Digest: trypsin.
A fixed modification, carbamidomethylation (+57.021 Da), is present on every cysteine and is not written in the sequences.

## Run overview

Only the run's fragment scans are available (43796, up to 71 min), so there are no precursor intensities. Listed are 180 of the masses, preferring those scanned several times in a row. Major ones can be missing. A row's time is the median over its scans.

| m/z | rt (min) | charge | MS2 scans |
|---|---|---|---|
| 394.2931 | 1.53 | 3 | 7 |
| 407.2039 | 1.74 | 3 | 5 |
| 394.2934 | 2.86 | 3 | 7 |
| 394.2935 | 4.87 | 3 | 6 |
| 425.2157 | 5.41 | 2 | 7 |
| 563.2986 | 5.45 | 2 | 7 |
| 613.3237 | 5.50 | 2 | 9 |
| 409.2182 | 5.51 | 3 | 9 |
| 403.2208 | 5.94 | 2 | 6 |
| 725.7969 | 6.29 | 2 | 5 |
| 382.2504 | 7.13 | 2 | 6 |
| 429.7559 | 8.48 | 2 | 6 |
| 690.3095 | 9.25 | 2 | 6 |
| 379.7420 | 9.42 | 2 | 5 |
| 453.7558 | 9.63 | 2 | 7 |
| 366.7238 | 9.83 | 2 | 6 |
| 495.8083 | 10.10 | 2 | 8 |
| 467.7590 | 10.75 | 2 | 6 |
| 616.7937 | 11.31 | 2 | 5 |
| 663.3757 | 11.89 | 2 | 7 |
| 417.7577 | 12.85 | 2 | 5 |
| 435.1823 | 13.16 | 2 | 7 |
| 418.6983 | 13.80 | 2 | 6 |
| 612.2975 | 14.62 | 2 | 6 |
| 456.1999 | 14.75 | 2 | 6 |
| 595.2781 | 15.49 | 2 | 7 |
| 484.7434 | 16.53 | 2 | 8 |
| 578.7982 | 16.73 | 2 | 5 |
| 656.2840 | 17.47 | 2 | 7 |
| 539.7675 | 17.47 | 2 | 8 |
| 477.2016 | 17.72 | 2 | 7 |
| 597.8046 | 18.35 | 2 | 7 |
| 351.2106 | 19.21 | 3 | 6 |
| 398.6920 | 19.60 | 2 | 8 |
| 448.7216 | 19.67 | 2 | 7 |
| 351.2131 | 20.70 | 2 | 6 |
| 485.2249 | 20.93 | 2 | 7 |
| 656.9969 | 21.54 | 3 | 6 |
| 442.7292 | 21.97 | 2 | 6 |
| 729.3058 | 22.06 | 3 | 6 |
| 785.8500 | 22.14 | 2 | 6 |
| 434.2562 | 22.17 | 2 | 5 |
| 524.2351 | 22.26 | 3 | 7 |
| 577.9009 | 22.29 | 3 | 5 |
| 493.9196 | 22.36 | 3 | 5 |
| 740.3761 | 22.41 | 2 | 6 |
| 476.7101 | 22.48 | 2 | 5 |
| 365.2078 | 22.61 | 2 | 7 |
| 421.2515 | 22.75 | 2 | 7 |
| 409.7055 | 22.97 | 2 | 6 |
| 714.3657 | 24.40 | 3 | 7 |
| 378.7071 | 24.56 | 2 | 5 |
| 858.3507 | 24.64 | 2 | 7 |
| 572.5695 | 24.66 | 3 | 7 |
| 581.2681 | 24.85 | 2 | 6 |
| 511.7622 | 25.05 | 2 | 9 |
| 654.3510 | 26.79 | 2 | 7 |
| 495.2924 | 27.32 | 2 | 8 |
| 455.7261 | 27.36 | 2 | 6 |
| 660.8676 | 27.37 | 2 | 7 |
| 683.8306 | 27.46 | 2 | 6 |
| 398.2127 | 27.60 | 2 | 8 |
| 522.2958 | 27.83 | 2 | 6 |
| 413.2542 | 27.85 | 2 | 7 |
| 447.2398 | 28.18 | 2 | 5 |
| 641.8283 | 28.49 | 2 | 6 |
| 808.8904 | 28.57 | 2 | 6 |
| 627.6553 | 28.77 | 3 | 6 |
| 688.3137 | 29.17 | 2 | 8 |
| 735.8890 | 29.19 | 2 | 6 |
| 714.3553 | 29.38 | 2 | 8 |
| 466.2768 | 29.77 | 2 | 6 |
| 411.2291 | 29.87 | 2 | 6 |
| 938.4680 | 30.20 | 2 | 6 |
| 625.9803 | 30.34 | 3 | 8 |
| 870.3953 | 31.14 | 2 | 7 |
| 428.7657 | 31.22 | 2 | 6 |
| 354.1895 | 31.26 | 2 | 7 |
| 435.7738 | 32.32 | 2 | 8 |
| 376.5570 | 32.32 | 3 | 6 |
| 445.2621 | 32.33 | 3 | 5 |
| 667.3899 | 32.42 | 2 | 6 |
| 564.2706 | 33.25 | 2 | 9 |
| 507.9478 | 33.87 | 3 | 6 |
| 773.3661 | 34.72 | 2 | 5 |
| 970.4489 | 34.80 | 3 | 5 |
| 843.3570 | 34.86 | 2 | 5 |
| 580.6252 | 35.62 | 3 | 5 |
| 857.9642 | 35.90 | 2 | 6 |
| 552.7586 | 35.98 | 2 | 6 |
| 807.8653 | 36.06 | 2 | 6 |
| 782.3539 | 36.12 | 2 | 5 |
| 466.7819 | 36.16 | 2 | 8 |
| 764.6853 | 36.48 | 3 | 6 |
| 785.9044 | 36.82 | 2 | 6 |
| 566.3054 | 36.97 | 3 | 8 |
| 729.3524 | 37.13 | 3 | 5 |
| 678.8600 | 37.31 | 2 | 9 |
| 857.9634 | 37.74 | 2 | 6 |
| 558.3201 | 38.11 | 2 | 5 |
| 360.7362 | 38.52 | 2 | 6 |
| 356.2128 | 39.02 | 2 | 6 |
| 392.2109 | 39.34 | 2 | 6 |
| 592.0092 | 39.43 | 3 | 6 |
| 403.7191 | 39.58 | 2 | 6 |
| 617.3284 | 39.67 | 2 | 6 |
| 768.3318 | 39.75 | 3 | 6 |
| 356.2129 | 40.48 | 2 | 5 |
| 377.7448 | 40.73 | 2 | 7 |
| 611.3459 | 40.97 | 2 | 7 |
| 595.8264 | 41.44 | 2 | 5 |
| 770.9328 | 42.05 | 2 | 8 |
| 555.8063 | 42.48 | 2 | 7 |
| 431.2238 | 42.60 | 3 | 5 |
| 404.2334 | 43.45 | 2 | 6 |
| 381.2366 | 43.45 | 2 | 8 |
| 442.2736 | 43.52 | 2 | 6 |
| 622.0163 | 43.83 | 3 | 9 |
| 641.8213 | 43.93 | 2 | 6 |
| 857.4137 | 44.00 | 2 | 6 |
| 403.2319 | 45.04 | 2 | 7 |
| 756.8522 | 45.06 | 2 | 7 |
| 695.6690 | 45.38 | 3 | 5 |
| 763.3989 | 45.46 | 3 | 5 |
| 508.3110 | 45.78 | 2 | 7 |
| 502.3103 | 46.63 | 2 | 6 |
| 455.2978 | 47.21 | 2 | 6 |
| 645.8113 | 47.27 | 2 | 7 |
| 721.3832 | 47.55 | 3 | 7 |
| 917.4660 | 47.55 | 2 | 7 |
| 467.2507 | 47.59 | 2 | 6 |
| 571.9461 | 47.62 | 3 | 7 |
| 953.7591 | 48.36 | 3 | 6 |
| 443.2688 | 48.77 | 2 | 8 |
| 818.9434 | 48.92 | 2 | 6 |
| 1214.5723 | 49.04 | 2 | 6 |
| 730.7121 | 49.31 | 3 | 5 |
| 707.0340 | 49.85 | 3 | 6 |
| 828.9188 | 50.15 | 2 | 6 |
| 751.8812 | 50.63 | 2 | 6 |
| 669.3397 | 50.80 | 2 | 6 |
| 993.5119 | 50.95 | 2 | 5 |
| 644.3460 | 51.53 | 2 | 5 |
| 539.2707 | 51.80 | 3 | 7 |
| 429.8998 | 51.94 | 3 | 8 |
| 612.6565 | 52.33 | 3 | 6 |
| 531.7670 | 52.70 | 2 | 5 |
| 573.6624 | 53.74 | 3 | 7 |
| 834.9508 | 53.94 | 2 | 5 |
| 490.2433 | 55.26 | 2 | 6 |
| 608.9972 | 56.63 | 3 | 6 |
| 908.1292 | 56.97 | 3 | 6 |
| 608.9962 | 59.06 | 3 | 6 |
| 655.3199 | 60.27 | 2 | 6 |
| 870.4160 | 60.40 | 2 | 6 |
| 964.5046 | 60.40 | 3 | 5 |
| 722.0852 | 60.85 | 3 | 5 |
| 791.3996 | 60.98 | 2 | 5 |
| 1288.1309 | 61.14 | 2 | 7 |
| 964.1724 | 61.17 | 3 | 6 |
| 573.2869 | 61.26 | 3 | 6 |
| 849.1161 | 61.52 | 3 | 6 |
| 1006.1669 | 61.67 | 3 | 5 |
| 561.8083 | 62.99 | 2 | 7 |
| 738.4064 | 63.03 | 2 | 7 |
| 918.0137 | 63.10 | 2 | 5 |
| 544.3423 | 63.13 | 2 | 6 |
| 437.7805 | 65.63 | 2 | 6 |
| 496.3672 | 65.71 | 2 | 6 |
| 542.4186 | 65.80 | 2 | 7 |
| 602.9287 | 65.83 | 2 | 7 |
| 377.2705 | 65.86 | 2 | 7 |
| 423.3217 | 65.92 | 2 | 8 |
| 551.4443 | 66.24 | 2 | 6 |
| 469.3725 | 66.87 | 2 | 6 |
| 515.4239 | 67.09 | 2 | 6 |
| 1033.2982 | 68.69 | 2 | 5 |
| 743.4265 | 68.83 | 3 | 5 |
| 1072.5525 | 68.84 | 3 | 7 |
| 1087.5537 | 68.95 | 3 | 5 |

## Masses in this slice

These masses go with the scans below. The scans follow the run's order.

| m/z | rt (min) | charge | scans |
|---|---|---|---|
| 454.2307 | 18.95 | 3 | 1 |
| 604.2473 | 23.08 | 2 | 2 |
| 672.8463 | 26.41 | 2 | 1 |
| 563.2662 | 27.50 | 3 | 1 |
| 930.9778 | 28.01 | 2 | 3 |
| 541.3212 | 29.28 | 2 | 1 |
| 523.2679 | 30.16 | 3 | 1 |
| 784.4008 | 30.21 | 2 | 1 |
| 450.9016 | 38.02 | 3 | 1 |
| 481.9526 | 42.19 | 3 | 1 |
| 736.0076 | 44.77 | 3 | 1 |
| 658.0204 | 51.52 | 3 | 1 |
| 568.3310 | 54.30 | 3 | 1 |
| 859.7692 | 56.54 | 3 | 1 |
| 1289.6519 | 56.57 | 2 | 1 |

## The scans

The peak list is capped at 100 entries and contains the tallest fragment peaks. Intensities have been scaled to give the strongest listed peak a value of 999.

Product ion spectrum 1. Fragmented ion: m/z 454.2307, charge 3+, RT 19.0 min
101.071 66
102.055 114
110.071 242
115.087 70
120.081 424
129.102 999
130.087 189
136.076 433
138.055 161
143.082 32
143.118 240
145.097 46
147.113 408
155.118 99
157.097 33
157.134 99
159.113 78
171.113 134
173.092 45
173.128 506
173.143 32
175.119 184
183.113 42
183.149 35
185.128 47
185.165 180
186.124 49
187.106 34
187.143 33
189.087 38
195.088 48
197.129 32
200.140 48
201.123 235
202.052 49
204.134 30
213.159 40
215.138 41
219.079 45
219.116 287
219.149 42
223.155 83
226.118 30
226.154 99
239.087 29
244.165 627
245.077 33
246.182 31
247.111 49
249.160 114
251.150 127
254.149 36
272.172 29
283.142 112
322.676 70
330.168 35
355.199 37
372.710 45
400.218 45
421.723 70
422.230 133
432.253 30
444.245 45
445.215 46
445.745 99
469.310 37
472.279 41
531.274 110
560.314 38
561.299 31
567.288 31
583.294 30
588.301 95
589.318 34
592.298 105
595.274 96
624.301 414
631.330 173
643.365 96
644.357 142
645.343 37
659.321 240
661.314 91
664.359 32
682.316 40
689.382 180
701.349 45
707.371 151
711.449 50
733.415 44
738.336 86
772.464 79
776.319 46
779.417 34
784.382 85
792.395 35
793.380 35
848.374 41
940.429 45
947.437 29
Leading candidate: IGDKVM[+15.9949]NDVEPK
Match confidence: 99%
Competing matches: none
Fragment ions: 147.113 (y1) | 244.165 (y2) | 187.106 (y3^2) | 472.279 (y4) | 701.349 (y6) | 848.374 (y7) | 947.437 (y8) | 624.301 (y11^2) | 171.113 (b2) | 445.215 (b8^2) | 129.102 (y1-18) | 130.087 (y1-17) | 226.154 (y2-18) | 355.199 (y3-18) | 784.382 (y7-64) | 592.298 (y11-64^2) | 143.118 (a2) | 400.218 (internal-GDKV) | 102.055 (immonium E)

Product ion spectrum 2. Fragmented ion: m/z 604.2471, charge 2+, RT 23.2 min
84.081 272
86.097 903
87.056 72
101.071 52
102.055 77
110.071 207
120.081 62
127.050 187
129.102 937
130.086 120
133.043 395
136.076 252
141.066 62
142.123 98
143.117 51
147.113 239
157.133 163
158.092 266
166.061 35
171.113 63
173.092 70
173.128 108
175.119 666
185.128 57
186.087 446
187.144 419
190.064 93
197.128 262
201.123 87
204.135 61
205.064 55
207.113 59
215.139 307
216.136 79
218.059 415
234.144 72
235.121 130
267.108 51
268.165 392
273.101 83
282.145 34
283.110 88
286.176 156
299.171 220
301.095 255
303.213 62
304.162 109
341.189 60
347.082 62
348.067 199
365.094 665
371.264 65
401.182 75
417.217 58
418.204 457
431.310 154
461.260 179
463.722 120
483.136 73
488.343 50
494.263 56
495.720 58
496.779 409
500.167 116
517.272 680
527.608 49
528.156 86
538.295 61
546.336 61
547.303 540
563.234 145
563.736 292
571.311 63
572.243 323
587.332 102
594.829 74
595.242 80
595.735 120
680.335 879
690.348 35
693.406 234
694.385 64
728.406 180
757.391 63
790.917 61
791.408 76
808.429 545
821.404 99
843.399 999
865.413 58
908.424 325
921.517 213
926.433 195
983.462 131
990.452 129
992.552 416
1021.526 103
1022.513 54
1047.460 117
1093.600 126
Leading candidate: CGM[+15.9949]YYVNER
Match confidence: 99%
Competing matches: none
Fragment ions: 175.119 (y1) | 304.162 (y2) | 418.204 (y3) | 517.272 (y4) | 680.335 (y5) | 843.399 (y6) | 495.720 (y7^2) | 1047.460 (y8) | 218.059 (b2) | 365.094 (b3) | 528.156 (b4) | 158.092 (y1-17) | 401.182 (y3-17) | 926.433 (y7-64) | 463.722 (y7-64^2) | 983.462 (y8-64) | 301.095 (b3-64) | 347.082 (b3-18) | 133.043 (a1) | 190.064 (a2) | 572.243 (parent-64^2) | 595.242 (parent-18^2) | 595.735 (parent-17^2) | 87.056 (immonium N) | 102.055 (immonium E) | 136.076 (immonium Y)

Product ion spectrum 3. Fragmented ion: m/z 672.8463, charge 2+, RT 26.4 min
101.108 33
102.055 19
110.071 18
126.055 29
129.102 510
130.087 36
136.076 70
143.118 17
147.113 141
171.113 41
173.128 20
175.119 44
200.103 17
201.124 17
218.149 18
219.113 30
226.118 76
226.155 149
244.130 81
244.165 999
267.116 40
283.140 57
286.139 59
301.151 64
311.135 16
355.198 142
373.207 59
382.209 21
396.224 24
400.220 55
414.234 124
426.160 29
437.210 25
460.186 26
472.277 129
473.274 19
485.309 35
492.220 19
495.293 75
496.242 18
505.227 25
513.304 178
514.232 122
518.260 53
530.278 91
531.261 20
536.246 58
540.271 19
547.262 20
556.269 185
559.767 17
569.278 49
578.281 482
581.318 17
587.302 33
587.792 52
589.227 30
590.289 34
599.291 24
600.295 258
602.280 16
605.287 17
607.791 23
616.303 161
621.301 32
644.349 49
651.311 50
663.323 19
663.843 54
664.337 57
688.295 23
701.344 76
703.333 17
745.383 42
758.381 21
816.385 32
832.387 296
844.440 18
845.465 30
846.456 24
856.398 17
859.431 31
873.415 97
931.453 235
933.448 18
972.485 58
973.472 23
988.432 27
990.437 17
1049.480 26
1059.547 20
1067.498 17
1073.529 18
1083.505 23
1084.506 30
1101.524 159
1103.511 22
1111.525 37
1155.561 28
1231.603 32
Compared with scan 1, this peptide measures about 15.99 Da lighter. The peaks in common include that scan's b2, y1, y2, y4 and y6. Shifted by that mass, divided by the ion's charge: scan 1's b8^2 to 437.210, y7 to 832.387, y8 to 931.453, y11^2 to 616.303.
Leading candidate: IGDKVMNDVEPK
Match confidence: 99%
Competing matches: none
Fragment ions: 147.113 (y1) | 244.165 (y2) | 373.207 (y3) | 472.277 (y4) | 587.302 (y5) | 701.344 (y6) | 832.387 (y7) | 931.453 (y8) | 1059.547 (y9) | 530.278 (y9^2) | 587.792 (y10^2) | 1231.603 (y11) | 616.303 (y11^2) | 171.113 (b2) | 286.139 (b3) | 414.234 (b4) | 513.304 (b5) | 644.349 (b6) | 758.381 (b7) | 873.415 (b8) | 437.210 (b8^2) | 972.485 (b9) | 1101.524 (b10) | 129.102 (y1-18) | 130.087 (y1-17) | 226.155 (y2-18) | 355.198 (y3-18) | 607.791 (y11-17^2) | 396.224 (b4-18) | 495.293 (b5-18) | 1083.505 (b10-18) | 1084.506 (b10-17) | 143.118 (a2) | 485.309 (a5) | 1073.529 (a10) | 663.843 (parent-18^2) | 664.337 (parent-17^2) | 244.130 (internal-DK) | 301.151 (internal-GDK) | 400.220 (internal-GDKV) | 460.186 (internal-VMND) | 101.108 (immonium K) | 102.055 (immonium E)

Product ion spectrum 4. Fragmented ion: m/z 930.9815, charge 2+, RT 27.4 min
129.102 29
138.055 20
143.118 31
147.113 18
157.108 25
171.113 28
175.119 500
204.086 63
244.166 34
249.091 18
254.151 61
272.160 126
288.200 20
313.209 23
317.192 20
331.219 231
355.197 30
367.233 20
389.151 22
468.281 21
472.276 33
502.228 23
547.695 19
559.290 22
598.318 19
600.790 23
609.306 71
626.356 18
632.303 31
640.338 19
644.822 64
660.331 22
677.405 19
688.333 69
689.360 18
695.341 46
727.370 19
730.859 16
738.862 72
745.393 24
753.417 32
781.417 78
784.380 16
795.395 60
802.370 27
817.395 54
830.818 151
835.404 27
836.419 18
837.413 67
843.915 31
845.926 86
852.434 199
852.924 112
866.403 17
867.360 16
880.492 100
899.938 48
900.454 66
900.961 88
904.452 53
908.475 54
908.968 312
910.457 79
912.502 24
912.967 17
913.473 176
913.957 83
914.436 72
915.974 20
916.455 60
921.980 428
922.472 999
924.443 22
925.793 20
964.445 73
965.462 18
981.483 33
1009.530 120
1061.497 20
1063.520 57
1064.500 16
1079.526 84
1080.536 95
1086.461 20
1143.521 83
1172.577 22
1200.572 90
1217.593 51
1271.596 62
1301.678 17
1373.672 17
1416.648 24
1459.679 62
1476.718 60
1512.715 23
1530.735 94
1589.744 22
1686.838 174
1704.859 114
Leading candidate: GITISTAHVEYQTERR
Match confidence: 99%
Competing matches: none
Fragment ions: 175.119 (y1) | 331.219 (y2) | 689.360 (y5) | 852.434 (y6) | 981.483 (y7) | 1080.536 (y8) | 1217.593 (y9) | 609.306 (y9^2) | 644.822 (y10^2) | 695.341 (y11^2) | 1476.718 (y12) | 738.862 (y12^2) | 795.395 (y13^2) | 845.926 (y14^2) | 171.113 (b2) | 272.160 (b3) | 472.276 (b5) | 781.417 (b8) | 880.492 (b9) | 1009.530 (b10) | 1172.577 (b11) | 1530.735 (b14) | 1686.838 (b15) | 843.915 (b15^2) | 157.108 (y1-18) | 313.209 (y2-18) | 835.404 (y6-17) | 964.445 (y7-17) | 1063.520 (y8-17) | 1200.572 (y9-17) | 600.790 (y9-17^2) | 1271.596 (y10-17) | 1459.679 (y12-17) | 837.413 (y14-17^2) | 254.151 (b3-18) | 367.233 (b4-18) | 626.356 (b7-18) | 1512.715 (b14-18) | 143.118 (a2) | 244.166 (a3) | 921.980 (parent-18^2) | 922.472 (parent-17^2)

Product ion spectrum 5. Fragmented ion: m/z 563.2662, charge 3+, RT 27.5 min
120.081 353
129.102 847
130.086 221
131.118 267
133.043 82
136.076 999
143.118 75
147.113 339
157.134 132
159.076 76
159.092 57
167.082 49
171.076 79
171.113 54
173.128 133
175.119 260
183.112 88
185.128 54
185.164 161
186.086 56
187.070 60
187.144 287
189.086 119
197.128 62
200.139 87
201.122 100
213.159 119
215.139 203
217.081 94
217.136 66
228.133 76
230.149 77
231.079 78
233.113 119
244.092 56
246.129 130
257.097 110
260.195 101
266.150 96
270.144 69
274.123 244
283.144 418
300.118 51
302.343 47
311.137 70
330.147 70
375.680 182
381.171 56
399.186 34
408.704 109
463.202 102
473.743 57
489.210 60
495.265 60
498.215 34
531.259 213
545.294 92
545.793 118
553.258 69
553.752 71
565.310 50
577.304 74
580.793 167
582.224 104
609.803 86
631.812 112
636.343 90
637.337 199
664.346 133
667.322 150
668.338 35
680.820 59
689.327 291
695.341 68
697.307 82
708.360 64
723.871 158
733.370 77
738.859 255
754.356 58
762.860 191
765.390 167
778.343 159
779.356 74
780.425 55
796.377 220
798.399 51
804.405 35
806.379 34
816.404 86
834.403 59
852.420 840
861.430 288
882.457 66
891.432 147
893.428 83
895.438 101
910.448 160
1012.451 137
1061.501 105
Leading candidate: YFDGDTKGATEDQLK
Match confidence: 99%
Competing matches: none
Fragment ions: 147.113 (y1) | 260.195 (y2) | 733.370 (y6) | 804.405 (y7) | 861.430 (y8) | 495.265 (y9^2) | 545.793 (y10^2) | 631.812 (y12^2) | 689.327 (y13^2) | 762.860 (y14^2) | 311.137 (b2) | 129.102 (y1-18) | 130.086 (y1-17) | 680.820 (y13-17^2) | 283.144 (a2) | 120.081 (immonium F) | 136.076 (immonium Y)

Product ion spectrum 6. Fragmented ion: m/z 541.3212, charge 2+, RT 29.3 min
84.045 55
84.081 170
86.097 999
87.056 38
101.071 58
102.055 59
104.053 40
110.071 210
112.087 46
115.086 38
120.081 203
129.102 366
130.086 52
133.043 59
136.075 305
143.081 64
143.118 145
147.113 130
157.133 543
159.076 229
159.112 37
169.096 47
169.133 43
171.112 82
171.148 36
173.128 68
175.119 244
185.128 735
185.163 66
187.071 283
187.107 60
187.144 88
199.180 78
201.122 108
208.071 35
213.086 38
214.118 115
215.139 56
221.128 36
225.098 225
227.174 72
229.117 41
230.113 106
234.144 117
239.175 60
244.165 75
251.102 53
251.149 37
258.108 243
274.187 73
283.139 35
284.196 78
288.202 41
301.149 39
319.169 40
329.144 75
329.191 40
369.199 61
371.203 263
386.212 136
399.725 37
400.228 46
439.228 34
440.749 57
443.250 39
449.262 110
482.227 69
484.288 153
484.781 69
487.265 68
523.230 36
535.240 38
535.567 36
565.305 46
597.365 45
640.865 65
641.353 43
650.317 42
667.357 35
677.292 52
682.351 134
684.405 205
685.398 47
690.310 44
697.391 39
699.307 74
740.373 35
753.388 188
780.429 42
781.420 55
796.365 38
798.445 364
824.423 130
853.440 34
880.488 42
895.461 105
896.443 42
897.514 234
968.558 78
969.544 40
Leading candidate: LAVNSIIHSK
Match confidence: 99%
Competing matches: none
Fragment ions: 147.113 (y1) | 234.144 (y2) | 371.203 (y3) | 484.288 (y4) | 597.365 (y5) | 684.405 (y6) | 798.445 (y7) | 399.725 (y7^2) | 897.514 (y8) | 449.262 (y8^2) | 968.558 (y9) | 484.781 (y9^2) | 185.128 (b2) | 284.196 (b3) | 129.102 (y1-18) | 130.086 (y1-17) | 780.429 (y7-18) | 781.420 (y7-17) | 880.488 (y8-17) | 440.749 (y8-17^2) | 157.133 (a2) | 143.118 (internal-AV-28) | 171.112 (internal-AV) | 173.128 (internal-SI-28) | 199.180 (internal-II-28) | 201.122 (internal-SI) | 214.118 (internal-VN) | 225.098 (internal-HS) | 227.174 (internal-II) | 251.149 (internal-IH) | 283.139 (internal-VNS-18) | 301.149 (internal-VNS) | 84.081 (immonium K-17) | 86.097 (immonium L/I) | 87.056 (immonium N) | 110.071 (immonium H)

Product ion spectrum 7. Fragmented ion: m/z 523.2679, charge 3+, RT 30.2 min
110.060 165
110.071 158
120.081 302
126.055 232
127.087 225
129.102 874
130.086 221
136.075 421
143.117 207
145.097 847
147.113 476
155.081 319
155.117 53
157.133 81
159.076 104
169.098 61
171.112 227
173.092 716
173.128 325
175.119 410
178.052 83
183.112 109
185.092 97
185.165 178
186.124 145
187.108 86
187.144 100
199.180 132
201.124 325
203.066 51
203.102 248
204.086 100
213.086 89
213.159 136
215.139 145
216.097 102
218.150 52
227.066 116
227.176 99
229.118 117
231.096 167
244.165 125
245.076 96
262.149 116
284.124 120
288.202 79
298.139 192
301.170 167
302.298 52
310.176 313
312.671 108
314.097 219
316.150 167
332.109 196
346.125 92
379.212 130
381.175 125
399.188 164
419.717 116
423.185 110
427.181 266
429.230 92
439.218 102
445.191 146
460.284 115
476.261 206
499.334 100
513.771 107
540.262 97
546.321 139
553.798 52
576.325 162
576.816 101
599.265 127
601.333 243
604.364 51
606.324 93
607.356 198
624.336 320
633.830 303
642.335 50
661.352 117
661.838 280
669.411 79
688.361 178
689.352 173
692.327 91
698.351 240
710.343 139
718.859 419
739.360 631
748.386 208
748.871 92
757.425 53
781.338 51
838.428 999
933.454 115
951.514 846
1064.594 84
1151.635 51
Leading candidate: ATEDSIIVDGKEYK
Match confidence: 99%
Competing matches: none
Fragment ions: 147.113 (y1) | 310.176 (y2) | 439.218 (y3) | 624.336 (y5) | 312.671 (y5^2) | 739.360 (y6) | 838.428 (y7) | 419.717 (y7^2) | 951.514 (y8) | 476.261 (y8^2) | 1064.594 (y9) | 1151.635 (y10) | 576.325 (y10^2) | 633.830 (y11^2) | 698.351 (y12^2) | 748.871 (y13^2) | 173.092 (b2) | 129.102 (y1-18) | 130.086 (y1-17) | 606.324 (y5-18) | 689.352 (y12-18^2) | 155.081 (b2-18) | 284.124 (b3-18) | 599.265 (b6-18) | 145.097 (a2) | 173.128 (internal-SI-28) | 183.112 (internal-SI-18) | 185.165 (internal-IV-28) | 186.124 (internal-GK) | 199.180 (internal-II-28) | 201.124 (internal-SI) | 203.066 (internal-DS) | 203.102 (internal-TE-28) | 213.086 (internal-TE-18) | 213.159 (internal-IV) | 227.066 (internal-ED-18) | 227.176 (internal-II) | 231.096 (internal-TE) | 245.076 (internal-ED) | 298.139 (internal-DSI-18) | 314.097 (internal-EDS-18) | 316.150 (internal-DSI) | 332.109 (internal-EDS) | 346.125 (internal-TED) | 429.230 (internal-DSII) | 445.191 (internal-EDSI) | 136.075 (immonium Y)

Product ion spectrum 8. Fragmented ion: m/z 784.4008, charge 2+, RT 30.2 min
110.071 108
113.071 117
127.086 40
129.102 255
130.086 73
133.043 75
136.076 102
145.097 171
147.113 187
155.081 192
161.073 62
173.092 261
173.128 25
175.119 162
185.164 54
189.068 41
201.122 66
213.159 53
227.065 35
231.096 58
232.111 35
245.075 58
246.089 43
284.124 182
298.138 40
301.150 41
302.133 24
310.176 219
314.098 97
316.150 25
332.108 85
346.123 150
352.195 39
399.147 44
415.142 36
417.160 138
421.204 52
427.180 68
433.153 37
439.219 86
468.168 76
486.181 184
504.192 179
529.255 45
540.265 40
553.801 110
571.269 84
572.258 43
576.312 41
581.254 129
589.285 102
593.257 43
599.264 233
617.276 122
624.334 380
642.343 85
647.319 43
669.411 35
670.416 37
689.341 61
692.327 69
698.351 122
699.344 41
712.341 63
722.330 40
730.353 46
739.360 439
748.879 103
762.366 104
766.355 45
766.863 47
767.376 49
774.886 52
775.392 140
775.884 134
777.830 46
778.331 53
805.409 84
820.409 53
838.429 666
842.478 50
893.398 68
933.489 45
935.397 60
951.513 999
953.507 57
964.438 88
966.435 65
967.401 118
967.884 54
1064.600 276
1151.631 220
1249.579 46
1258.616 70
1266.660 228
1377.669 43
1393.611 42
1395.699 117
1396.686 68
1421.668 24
The same neutral mass as scan 7, at another charge and at about the same time. Shared peaks include that scan's y6, y7, y8, y9, y10, y10^2, y12^2 and y13^2.
Leading candidate: ATEDSIIVDGKEYK
Match confidence: 90%
Competing matches: none
Fragment ions: 147.113 (y1) | 310.176 (y2) | 439.219 (y3) | 624.334 (y5) | 739.360 (y6) | 838.429 (y7) | 951.513 (y8) | 1064.600 (y9) | 1151.631 (y10) | 576.312 (y10^2) | 1266.660 (y11) | 1395.699 (y12) | 698.351 (y12^2) | 748.879 (y13^2) | 173.092 (b2) | 302.133 (b3) | 417.160 (b4) | 504.192 (b5) | 617.276 (b6) | 730.353 (b7) | 1258.616 (b12) | 1421.668 (b13) | 129.102 (y1-18) | 130.086 (y1-17) | 421.204 (y3-18) | 722.330 (y6-17) | 820.409 (y7-18) | 689.341 (y12-18^2) | 155.081 (b2-18) | 284.124 (b3-18) | 399.147 (b4-18) | 486.181 (b5-18) | 599.264 (b6-18) | 712.341 (b7-18) | 145.097 (a2) | 589.285 (a6) | 775.392 (parent-18^2) | 775.884 (parent-17^2) | 173.128 (internal-SI-28) | 185.164 (internal-IV-28) | 201.122 (internal-SI) | 213.159 (internal-IV) | 227.065 (internal-ED-18) | 231.096 (internal-TE) | 245.075 (internal-ED) | 298.138 (internal-DSI-18) | 301.150 (internal-DGK) | 314.098 (internal-EDS-18) | 316.150 (internal-DSI) | 332.108 (internal-EDS) | 346.123 (internal-TED) | 433.153 (internal-TEDS) | 136.076 (immonium Y)

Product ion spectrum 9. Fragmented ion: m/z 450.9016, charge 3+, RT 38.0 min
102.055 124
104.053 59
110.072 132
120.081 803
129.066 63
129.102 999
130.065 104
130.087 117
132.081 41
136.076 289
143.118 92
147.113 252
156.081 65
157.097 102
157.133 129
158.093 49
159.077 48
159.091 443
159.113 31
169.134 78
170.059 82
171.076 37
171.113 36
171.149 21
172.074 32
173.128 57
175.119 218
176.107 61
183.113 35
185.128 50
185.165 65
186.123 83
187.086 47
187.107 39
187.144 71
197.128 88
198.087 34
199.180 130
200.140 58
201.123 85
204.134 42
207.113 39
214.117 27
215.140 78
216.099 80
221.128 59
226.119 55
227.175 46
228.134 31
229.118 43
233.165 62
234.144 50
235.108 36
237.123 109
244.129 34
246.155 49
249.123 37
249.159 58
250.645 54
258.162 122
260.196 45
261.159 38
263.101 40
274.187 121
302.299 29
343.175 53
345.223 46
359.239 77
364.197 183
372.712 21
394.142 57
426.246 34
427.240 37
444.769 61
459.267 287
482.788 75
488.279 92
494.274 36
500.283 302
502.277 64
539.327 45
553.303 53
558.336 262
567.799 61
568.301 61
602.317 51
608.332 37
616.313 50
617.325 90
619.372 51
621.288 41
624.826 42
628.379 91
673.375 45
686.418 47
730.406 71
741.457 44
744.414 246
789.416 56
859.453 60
Leading candidate: FTDKEIEELAR
Match confidence: 99%
Competing matches: none
Fragment ions: 175.119 (y1) | 246.155 (y2) | 359.239 (y3) | 488.279 (y4) | 617.325 (y5) | 730.406 (y6) | 859.453 (y7) | 494.274 (y8^2) | 602.317 (y10^2) | 249.123 (b2) | 621.288 (b5) | 158.093 (y1-17) | 221.128 (a2) | 102.055 (immonium E) | 120.081 (immonium F)

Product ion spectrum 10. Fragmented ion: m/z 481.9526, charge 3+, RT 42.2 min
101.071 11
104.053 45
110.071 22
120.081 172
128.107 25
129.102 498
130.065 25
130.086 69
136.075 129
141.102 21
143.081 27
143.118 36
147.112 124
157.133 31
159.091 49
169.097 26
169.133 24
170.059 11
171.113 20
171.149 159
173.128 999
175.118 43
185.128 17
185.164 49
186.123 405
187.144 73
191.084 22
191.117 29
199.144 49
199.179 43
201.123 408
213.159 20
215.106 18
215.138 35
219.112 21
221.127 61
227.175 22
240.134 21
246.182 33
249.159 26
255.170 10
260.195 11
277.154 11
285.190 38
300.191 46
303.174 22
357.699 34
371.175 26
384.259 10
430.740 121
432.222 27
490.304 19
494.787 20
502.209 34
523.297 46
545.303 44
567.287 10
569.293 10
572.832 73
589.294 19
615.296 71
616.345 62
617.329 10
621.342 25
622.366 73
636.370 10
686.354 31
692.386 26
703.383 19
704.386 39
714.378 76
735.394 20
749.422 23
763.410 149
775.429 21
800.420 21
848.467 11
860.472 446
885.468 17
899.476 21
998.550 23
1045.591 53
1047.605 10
Leading candidate: SLVVGKPAAMMLVK
Match confidence: 99%
Competing matches: none
Fragment ions: 147.112 (y1) | 246.182 (y2) | 490.304 (y4) | 621.342 (y5) | 692.386 (y6) | 860.472 (y8) | 430.740 (y8^2) | 494.787 (y9^2) | 1045.591 (y10) | 523.297 (y10^2) | 572.832 (y11^2) | 622.366 (y12^2) | 201.123 (b2) | 300.191 (b3) | 129.102 (y1-18) | 130.086 (y1-17) | 173.128 (a2) | 141.102 (internal-PA-28) | 143.081 (internal-AA) | 169.097 (internal-PA) | 171.149 (internal-VV-28) | 185.164 (internal-LV-28) | 186.123 (internal-GK) | 199.144 (internal-VV) | 213.159 (internal-LV) | 240.134 (internal-PAA) | 285.190 (internal-VGK) | 371.175 (internal-PAAM) | 384.259 (internal-VVGK) | 615.296 (internal-PAAMML) | 104.053 (immonium M)

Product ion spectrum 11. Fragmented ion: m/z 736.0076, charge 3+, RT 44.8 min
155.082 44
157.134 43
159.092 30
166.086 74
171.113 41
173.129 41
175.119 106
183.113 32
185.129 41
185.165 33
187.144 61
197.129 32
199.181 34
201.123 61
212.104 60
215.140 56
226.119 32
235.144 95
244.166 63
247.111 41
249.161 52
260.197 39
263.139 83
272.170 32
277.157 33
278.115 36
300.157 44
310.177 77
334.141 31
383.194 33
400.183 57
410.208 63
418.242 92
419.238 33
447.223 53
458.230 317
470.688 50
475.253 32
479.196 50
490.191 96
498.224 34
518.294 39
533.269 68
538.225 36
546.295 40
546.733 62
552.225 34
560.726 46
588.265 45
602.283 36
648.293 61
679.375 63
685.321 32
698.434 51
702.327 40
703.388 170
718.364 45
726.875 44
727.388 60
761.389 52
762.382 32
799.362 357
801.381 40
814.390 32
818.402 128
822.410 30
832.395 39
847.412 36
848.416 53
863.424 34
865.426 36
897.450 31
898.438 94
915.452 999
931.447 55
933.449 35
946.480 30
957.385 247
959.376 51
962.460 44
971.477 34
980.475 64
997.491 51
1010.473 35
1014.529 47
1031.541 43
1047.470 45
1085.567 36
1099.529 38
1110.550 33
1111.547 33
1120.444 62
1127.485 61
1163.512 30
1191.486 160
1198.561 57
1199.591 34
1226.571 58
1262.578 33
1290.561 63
Leading candidate: M[+15.9949]RDFYNGGYAVPGLDDTAAR as its M+1 isotope
Match confidence: 99%
Competing matches: none
Fragment ions: 175.119 (y1) | 418.242 (y4) | 533.269 (y5) | 648.293 (y6) | 761.389 (y7) | 818.402 (y8) | 915.452 (y9) | 458.230 (y9^2) | 1014.529 (y10) | 1085.567 (y11) | 957.385 (b8) | 479.196 (b8^2) | 1120.444 (b9) | 560.726 (b9^2) | 1191.486 (b10) | 1290.561 (b11) | 801.381 (y8-17) | 897.450 (y9-18) | 898.438 (y9-17) | 997.491 (y10-17) | 470.688 (b8-17^2) | 552.225 (b9-17^2) | 1127.485 (b10-64) | 155.082 (internal-PG) | 171.113 (internal-AV) | 197.129 (internal-VP) | 278.115 (internal-YN) | 383.194 (internal-PGLD)

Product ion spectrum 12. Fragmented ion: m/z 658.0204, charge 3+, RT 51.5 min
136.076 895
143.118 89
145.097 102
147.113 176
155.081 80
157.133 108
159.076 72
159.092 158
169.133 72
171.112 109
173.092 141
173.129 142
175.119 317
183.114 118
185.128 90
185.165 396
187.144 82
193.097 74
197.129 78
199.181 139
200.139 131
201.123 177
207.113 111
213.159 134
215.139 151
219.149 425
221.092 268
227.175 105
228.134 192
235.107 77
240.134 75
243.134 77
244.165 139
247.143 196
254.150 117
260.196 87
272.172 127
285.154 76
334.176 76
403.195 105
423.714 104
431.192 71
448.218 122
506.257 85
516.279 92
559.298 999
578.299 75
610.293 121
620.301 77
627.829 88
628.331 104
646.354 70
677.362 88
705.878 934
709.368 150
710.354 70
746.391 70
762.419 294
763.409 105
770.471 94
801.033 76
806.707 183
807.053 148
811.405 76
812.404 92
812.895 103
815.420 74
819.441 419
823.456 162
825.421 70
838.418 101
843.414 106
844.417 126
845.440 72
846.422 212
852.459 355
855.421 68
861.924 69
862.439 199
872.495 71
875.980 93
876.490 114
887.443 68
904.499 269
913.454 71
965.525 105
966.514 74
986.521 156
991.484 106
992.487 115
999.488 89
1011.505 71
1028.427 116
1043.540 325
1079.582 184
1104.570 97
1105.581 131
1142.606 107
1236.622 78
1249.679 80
Leading candidate: YGLNIGVVRPEVDPTWR as its M+1 isotope
Match confidence: 99%
Competing matches: none
Fragment ions: 175.119 (y1) | 559.298 (y4) | 999.488 (y8) | 578.299 (y9^2) | 627.829 (y10^2) | 677.362 (y11^2) | 705.878 (y12^2) | 762.419 (y13^2) | 819.441 (y14^2) | 875.980 (y15^2) | 904.499 (y16^2) | 221.092 (b2) | 334.176 (b3) | 448.218 (b4) | 431.192 (b4-17) | 193.097 (a2) | 285.154 (internal-GLN) | 136.076 (immonium Y) | 159.092 (immonium W) | 628.331 (y10^2 13C)

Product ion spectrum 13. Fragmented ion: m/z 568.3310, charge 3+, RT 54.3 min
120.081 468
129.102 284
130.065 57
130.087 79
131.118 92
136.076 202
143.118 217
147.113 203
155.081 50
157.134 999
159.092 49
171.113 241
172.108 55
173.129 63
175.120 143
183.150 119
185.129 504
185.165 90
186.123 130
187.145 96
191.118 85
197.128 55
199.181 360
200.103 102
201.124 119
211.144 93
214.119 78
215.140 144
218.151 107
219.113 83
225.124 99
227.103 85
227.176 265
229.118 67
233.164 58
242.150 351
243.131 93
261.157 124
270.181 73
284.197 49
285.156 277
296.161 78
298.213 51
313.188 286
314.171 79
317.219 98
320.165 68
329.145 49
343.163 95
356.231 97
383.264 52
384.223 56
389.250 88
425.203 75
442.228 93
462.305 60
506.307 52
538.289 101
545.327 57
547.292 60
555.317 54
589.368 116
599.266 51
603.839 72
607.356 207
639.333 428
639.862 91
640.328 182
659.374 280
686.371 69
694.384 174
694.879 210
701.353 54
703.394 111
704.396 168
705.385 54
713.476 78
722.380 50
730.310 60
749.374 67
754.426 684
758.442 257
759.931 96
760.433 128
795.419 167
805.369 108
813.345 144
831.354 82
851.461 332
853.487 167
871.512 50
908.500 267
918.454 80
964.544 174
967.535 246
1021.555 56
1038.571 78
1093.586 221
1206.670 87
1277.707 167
Leading candidate: AIIQAIEIFDSIKNK
Match confidence: 99%
Competing matches: none
Fragment ions: 147.113 (y1) | 261.157 (y2) | 389.250 (y3) | 589.368 (y5) | 704.396 (y6) | 851.461 (y7) | 964.544 (y8) | 1093.586 (y9) | 547.292 (y9^2) | 1206.670 (y10) | 603.839 (y10^2) | 1277.707 (y11) | 703.394 (y12^2) | 759.931 (y13^2) | 185.129 (b2) | 298.213 (b3) | 129.102 (y1-18) | 130.087 (y1-17) | 538.289 (y9-18^2) | 694.384 (y12-18^2) | 694.879 (y12-17^2) | 157.134 (a2) | 296.161 (internal-AIE-18) | 313.188 (internal-IQA) | 314.171 (internal-AIE) | 356.231 (internal-IKN) | 442.228 (internal-QAIE) | 120.081 (immonium F) | 760.433 (y13^2 13C)
Further peaks fit a co-eluting peptide: LPDSEGMTLVNDIVAK [z=3] - 211.144 (b2) | 218.151 (y2) | 317.219 (y3) | 545.327 (y5) | 599.266 (b6) | 659.374 (y6) | 730.310 (b7) | 758.442 (y7) | 831.354 (b8)

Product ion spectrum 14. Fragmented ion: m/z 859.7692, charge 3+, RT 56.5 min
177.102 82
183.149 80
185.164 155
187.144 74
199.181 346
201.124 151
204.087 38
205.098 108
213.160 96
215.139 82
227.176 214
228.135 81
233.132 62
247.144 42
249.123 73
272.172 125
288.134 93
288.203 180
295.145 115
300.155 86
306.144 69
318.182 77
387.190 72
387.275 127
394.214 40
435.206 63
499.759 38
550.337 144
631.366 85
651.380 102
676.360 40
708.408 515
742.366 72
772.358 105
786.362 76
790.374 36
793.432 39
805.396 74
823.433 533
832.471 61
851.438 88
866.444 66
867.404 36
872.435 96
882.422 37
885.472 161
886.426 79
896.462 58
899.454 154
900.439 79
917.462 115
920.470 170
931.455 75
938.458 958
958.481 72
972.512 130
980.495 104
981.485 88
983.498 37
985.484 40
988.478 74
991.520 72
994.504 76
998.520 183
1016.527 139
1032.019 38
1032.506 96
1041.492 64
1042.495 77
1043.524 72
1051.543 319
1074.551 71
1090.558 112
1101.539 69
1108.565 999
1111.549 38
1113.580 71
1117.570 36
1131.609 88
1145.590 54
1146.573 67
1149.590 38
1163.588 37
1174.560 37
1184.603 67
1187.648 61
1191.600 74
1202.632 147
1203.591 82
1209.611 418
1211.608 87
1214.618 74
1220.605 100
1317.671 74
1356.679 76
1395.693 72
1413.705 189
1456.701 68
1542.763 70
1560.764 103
Leading candidate: ILSTNTEGTVFGFTGLDDGTYVLR as its M+1 isotope
Match confidence: 99%
Competing matches: none
Fragment ions: 288.203 (y2) | 387.275 (y3) | 550.337 (y4) | 651.380 (y5) | 708.408 (y6) | 823.433 (y7) | 938.458 (y8) | 1051.543 (y9) | 1108.565 (y10) | 1209.611 (y11) | 1356.679 (y12) | 1413.705 (y13) | 1560.764 (y14) | 227.176 (b2) | 917.462 (b9) | 1016.527 (b10) | 1163.588 (b11) | 1220.605 (b12) | 1090.558 (y10-18) | 1191.600 (y11-18) | 1395.693 (y13-18) | 1542.763 (y14-18) | 872.435 (y16-17^2) | 742.366 (b7-17) | 899.454 (b9-18) | 900.439 (b9-17) | 998.520 (b10-18) | 1145.590 (b11-18) | 1146.573 (b11-17) | 1203.591 (b12-17) | 199.181 (a2) | 177.102 (internal-FG-28) | 185.164 (internal-VL-28) | 201.124 (internal-LS) | 205.098 (internal-FG) | 213.160 (internal-VL) | 247.144 (internal-VF) | 249.123 (internal-FT) | 288.134 (internal-GFT-18) | 306.144 (internal-GFT) | 387.190 (internal-EGTV)

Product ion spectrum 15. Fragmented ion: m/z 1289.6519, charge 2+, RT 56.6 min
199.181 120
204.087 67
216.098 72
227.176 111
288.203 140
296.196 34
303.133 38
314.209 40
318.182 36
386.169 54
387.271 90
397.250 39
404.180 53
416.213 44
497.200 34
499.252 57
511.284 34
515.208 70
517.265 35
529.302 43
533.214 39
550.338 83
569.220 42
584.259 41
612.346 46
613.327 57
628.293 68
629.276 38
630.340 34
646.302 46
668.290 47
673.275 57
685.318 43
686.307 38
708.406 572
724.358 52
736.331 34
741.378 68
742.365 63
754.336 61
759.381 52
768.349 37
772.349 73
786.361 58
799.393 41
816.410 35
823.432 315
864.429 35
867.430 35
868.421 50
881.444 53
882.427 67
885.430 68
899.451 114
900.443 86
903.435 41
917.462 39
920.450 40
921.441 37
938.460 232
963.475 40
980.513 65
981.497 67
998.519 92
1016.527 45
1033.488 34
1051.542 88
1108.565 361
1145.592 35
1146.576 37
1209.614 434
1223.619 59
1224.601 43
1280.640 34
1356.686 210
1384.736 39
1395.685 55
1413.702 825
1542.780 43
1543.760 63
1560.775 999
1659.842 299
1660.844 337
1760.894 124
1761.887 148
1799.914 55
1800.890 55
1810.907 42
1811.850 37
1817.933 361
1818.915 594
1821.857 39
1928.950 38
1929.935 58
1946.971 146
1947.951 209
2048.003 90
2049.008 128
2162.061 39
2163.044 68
Leading candidate: ILSTNTEGTVFGFTGLDDGTYVLR as its M+2 isotope
Match confidence: 99%
Competing matches: none
Fragment ions: 288.203 (y2) | 387.271 (y3) | 550.338 (y4) | 708.406 (y6) | 823.432 (y7) | 938.460 (y8) | 1051.542 (y9) | 1108.565 (y10) | 1209.614 (y11) | 1356.686 (y12) | 1413.702 (y13) | 1560.775 (y14) | 1659.842 (y15) | 1760.894 (y16) | 1817.933 (y17) | 1946.971 (y18) | 2048.003 (y19) | 2162.061 (y20) | 227.176 (b2) | 314.209 (b3) | 529.302 (b5) | 630.340 (b6) | 759.381 (b7) | 816.410 (b8) | 917.462 (b9) | 1016.527 (b10) | 920.450 (y8-18) | 921.441 (y8-17) | 1395.685 (y13-18) | 1542.780 (y14-18) | 1543.760 (y14-17) | 1799.914 (y17-18) | 1800.890 (y17-17) | 1928.950 (y18-18) | 1929.935 (y18-17) | 296.196 (b3-18) | 397.250 (b4-18) | 511.284 (b5-18) | 612.346 (b6-18) | 613.327 (b6-17) | 741.378 (b7-18) | 742.365 (b7-17) | 799.393 (b8-17) | 899.451 (b9-18) | 900.443 (b9-17) | 998.519 (b10-18) | 1145.592 (b11-18) | 1146.576 (b11-17) | 199.181 (a2) | 216.098 (internal-TN) | 303.133 (internal-STN) | 404.180 (internal-STNT) | 416.213 (internal-LSTN) | 1660.844 (y15 13C) | 1761.887 (y16 13C) | 2049.008 (y19 13C)

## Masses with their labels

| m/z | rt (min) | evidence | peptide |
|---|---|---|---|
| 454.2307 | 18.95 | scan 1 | IGDKVM[+15.9949]NDVEPK |
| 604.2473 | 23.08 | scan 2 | CGM[+15.9949]YYVNER |
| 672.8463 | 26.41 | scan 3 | IGDKVMNDVEPK |
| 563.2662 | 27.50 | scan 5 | YFDGDTKGATEDQLK |
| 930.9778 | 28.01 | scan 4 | GITISTAHVEYQTERR |
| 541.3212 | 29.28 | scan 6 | LAVNSIIHSK |
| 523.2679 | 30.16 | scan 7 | ATEDSIIVDGKEYK |
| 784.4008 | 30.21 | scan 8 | ATEDSIIVDGKEYK |
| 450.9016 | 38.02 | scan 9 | FTDKEIEELAR |
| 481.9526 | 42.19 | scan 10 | SLVVGKPAAMMLVK |
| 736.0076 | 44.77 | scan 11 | M[+15.9949]RDFYNGGYAVPGLDDTAAR as its M+1 isotope |
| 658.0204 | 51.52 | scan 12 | YGLNIGVVRPEVDPTWR as its M+1 isotope |
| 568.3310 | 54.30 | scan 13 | AIIQAIEIFDSIKNK |
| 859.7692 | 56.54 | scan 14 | ILSTNTEGTVFGFTGLDDGTYVLR as its M+1 isotope |
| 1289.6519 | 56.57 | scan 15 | ILSTNTEGTVFGFTGLDDGTYVLR as its M+2 isotope |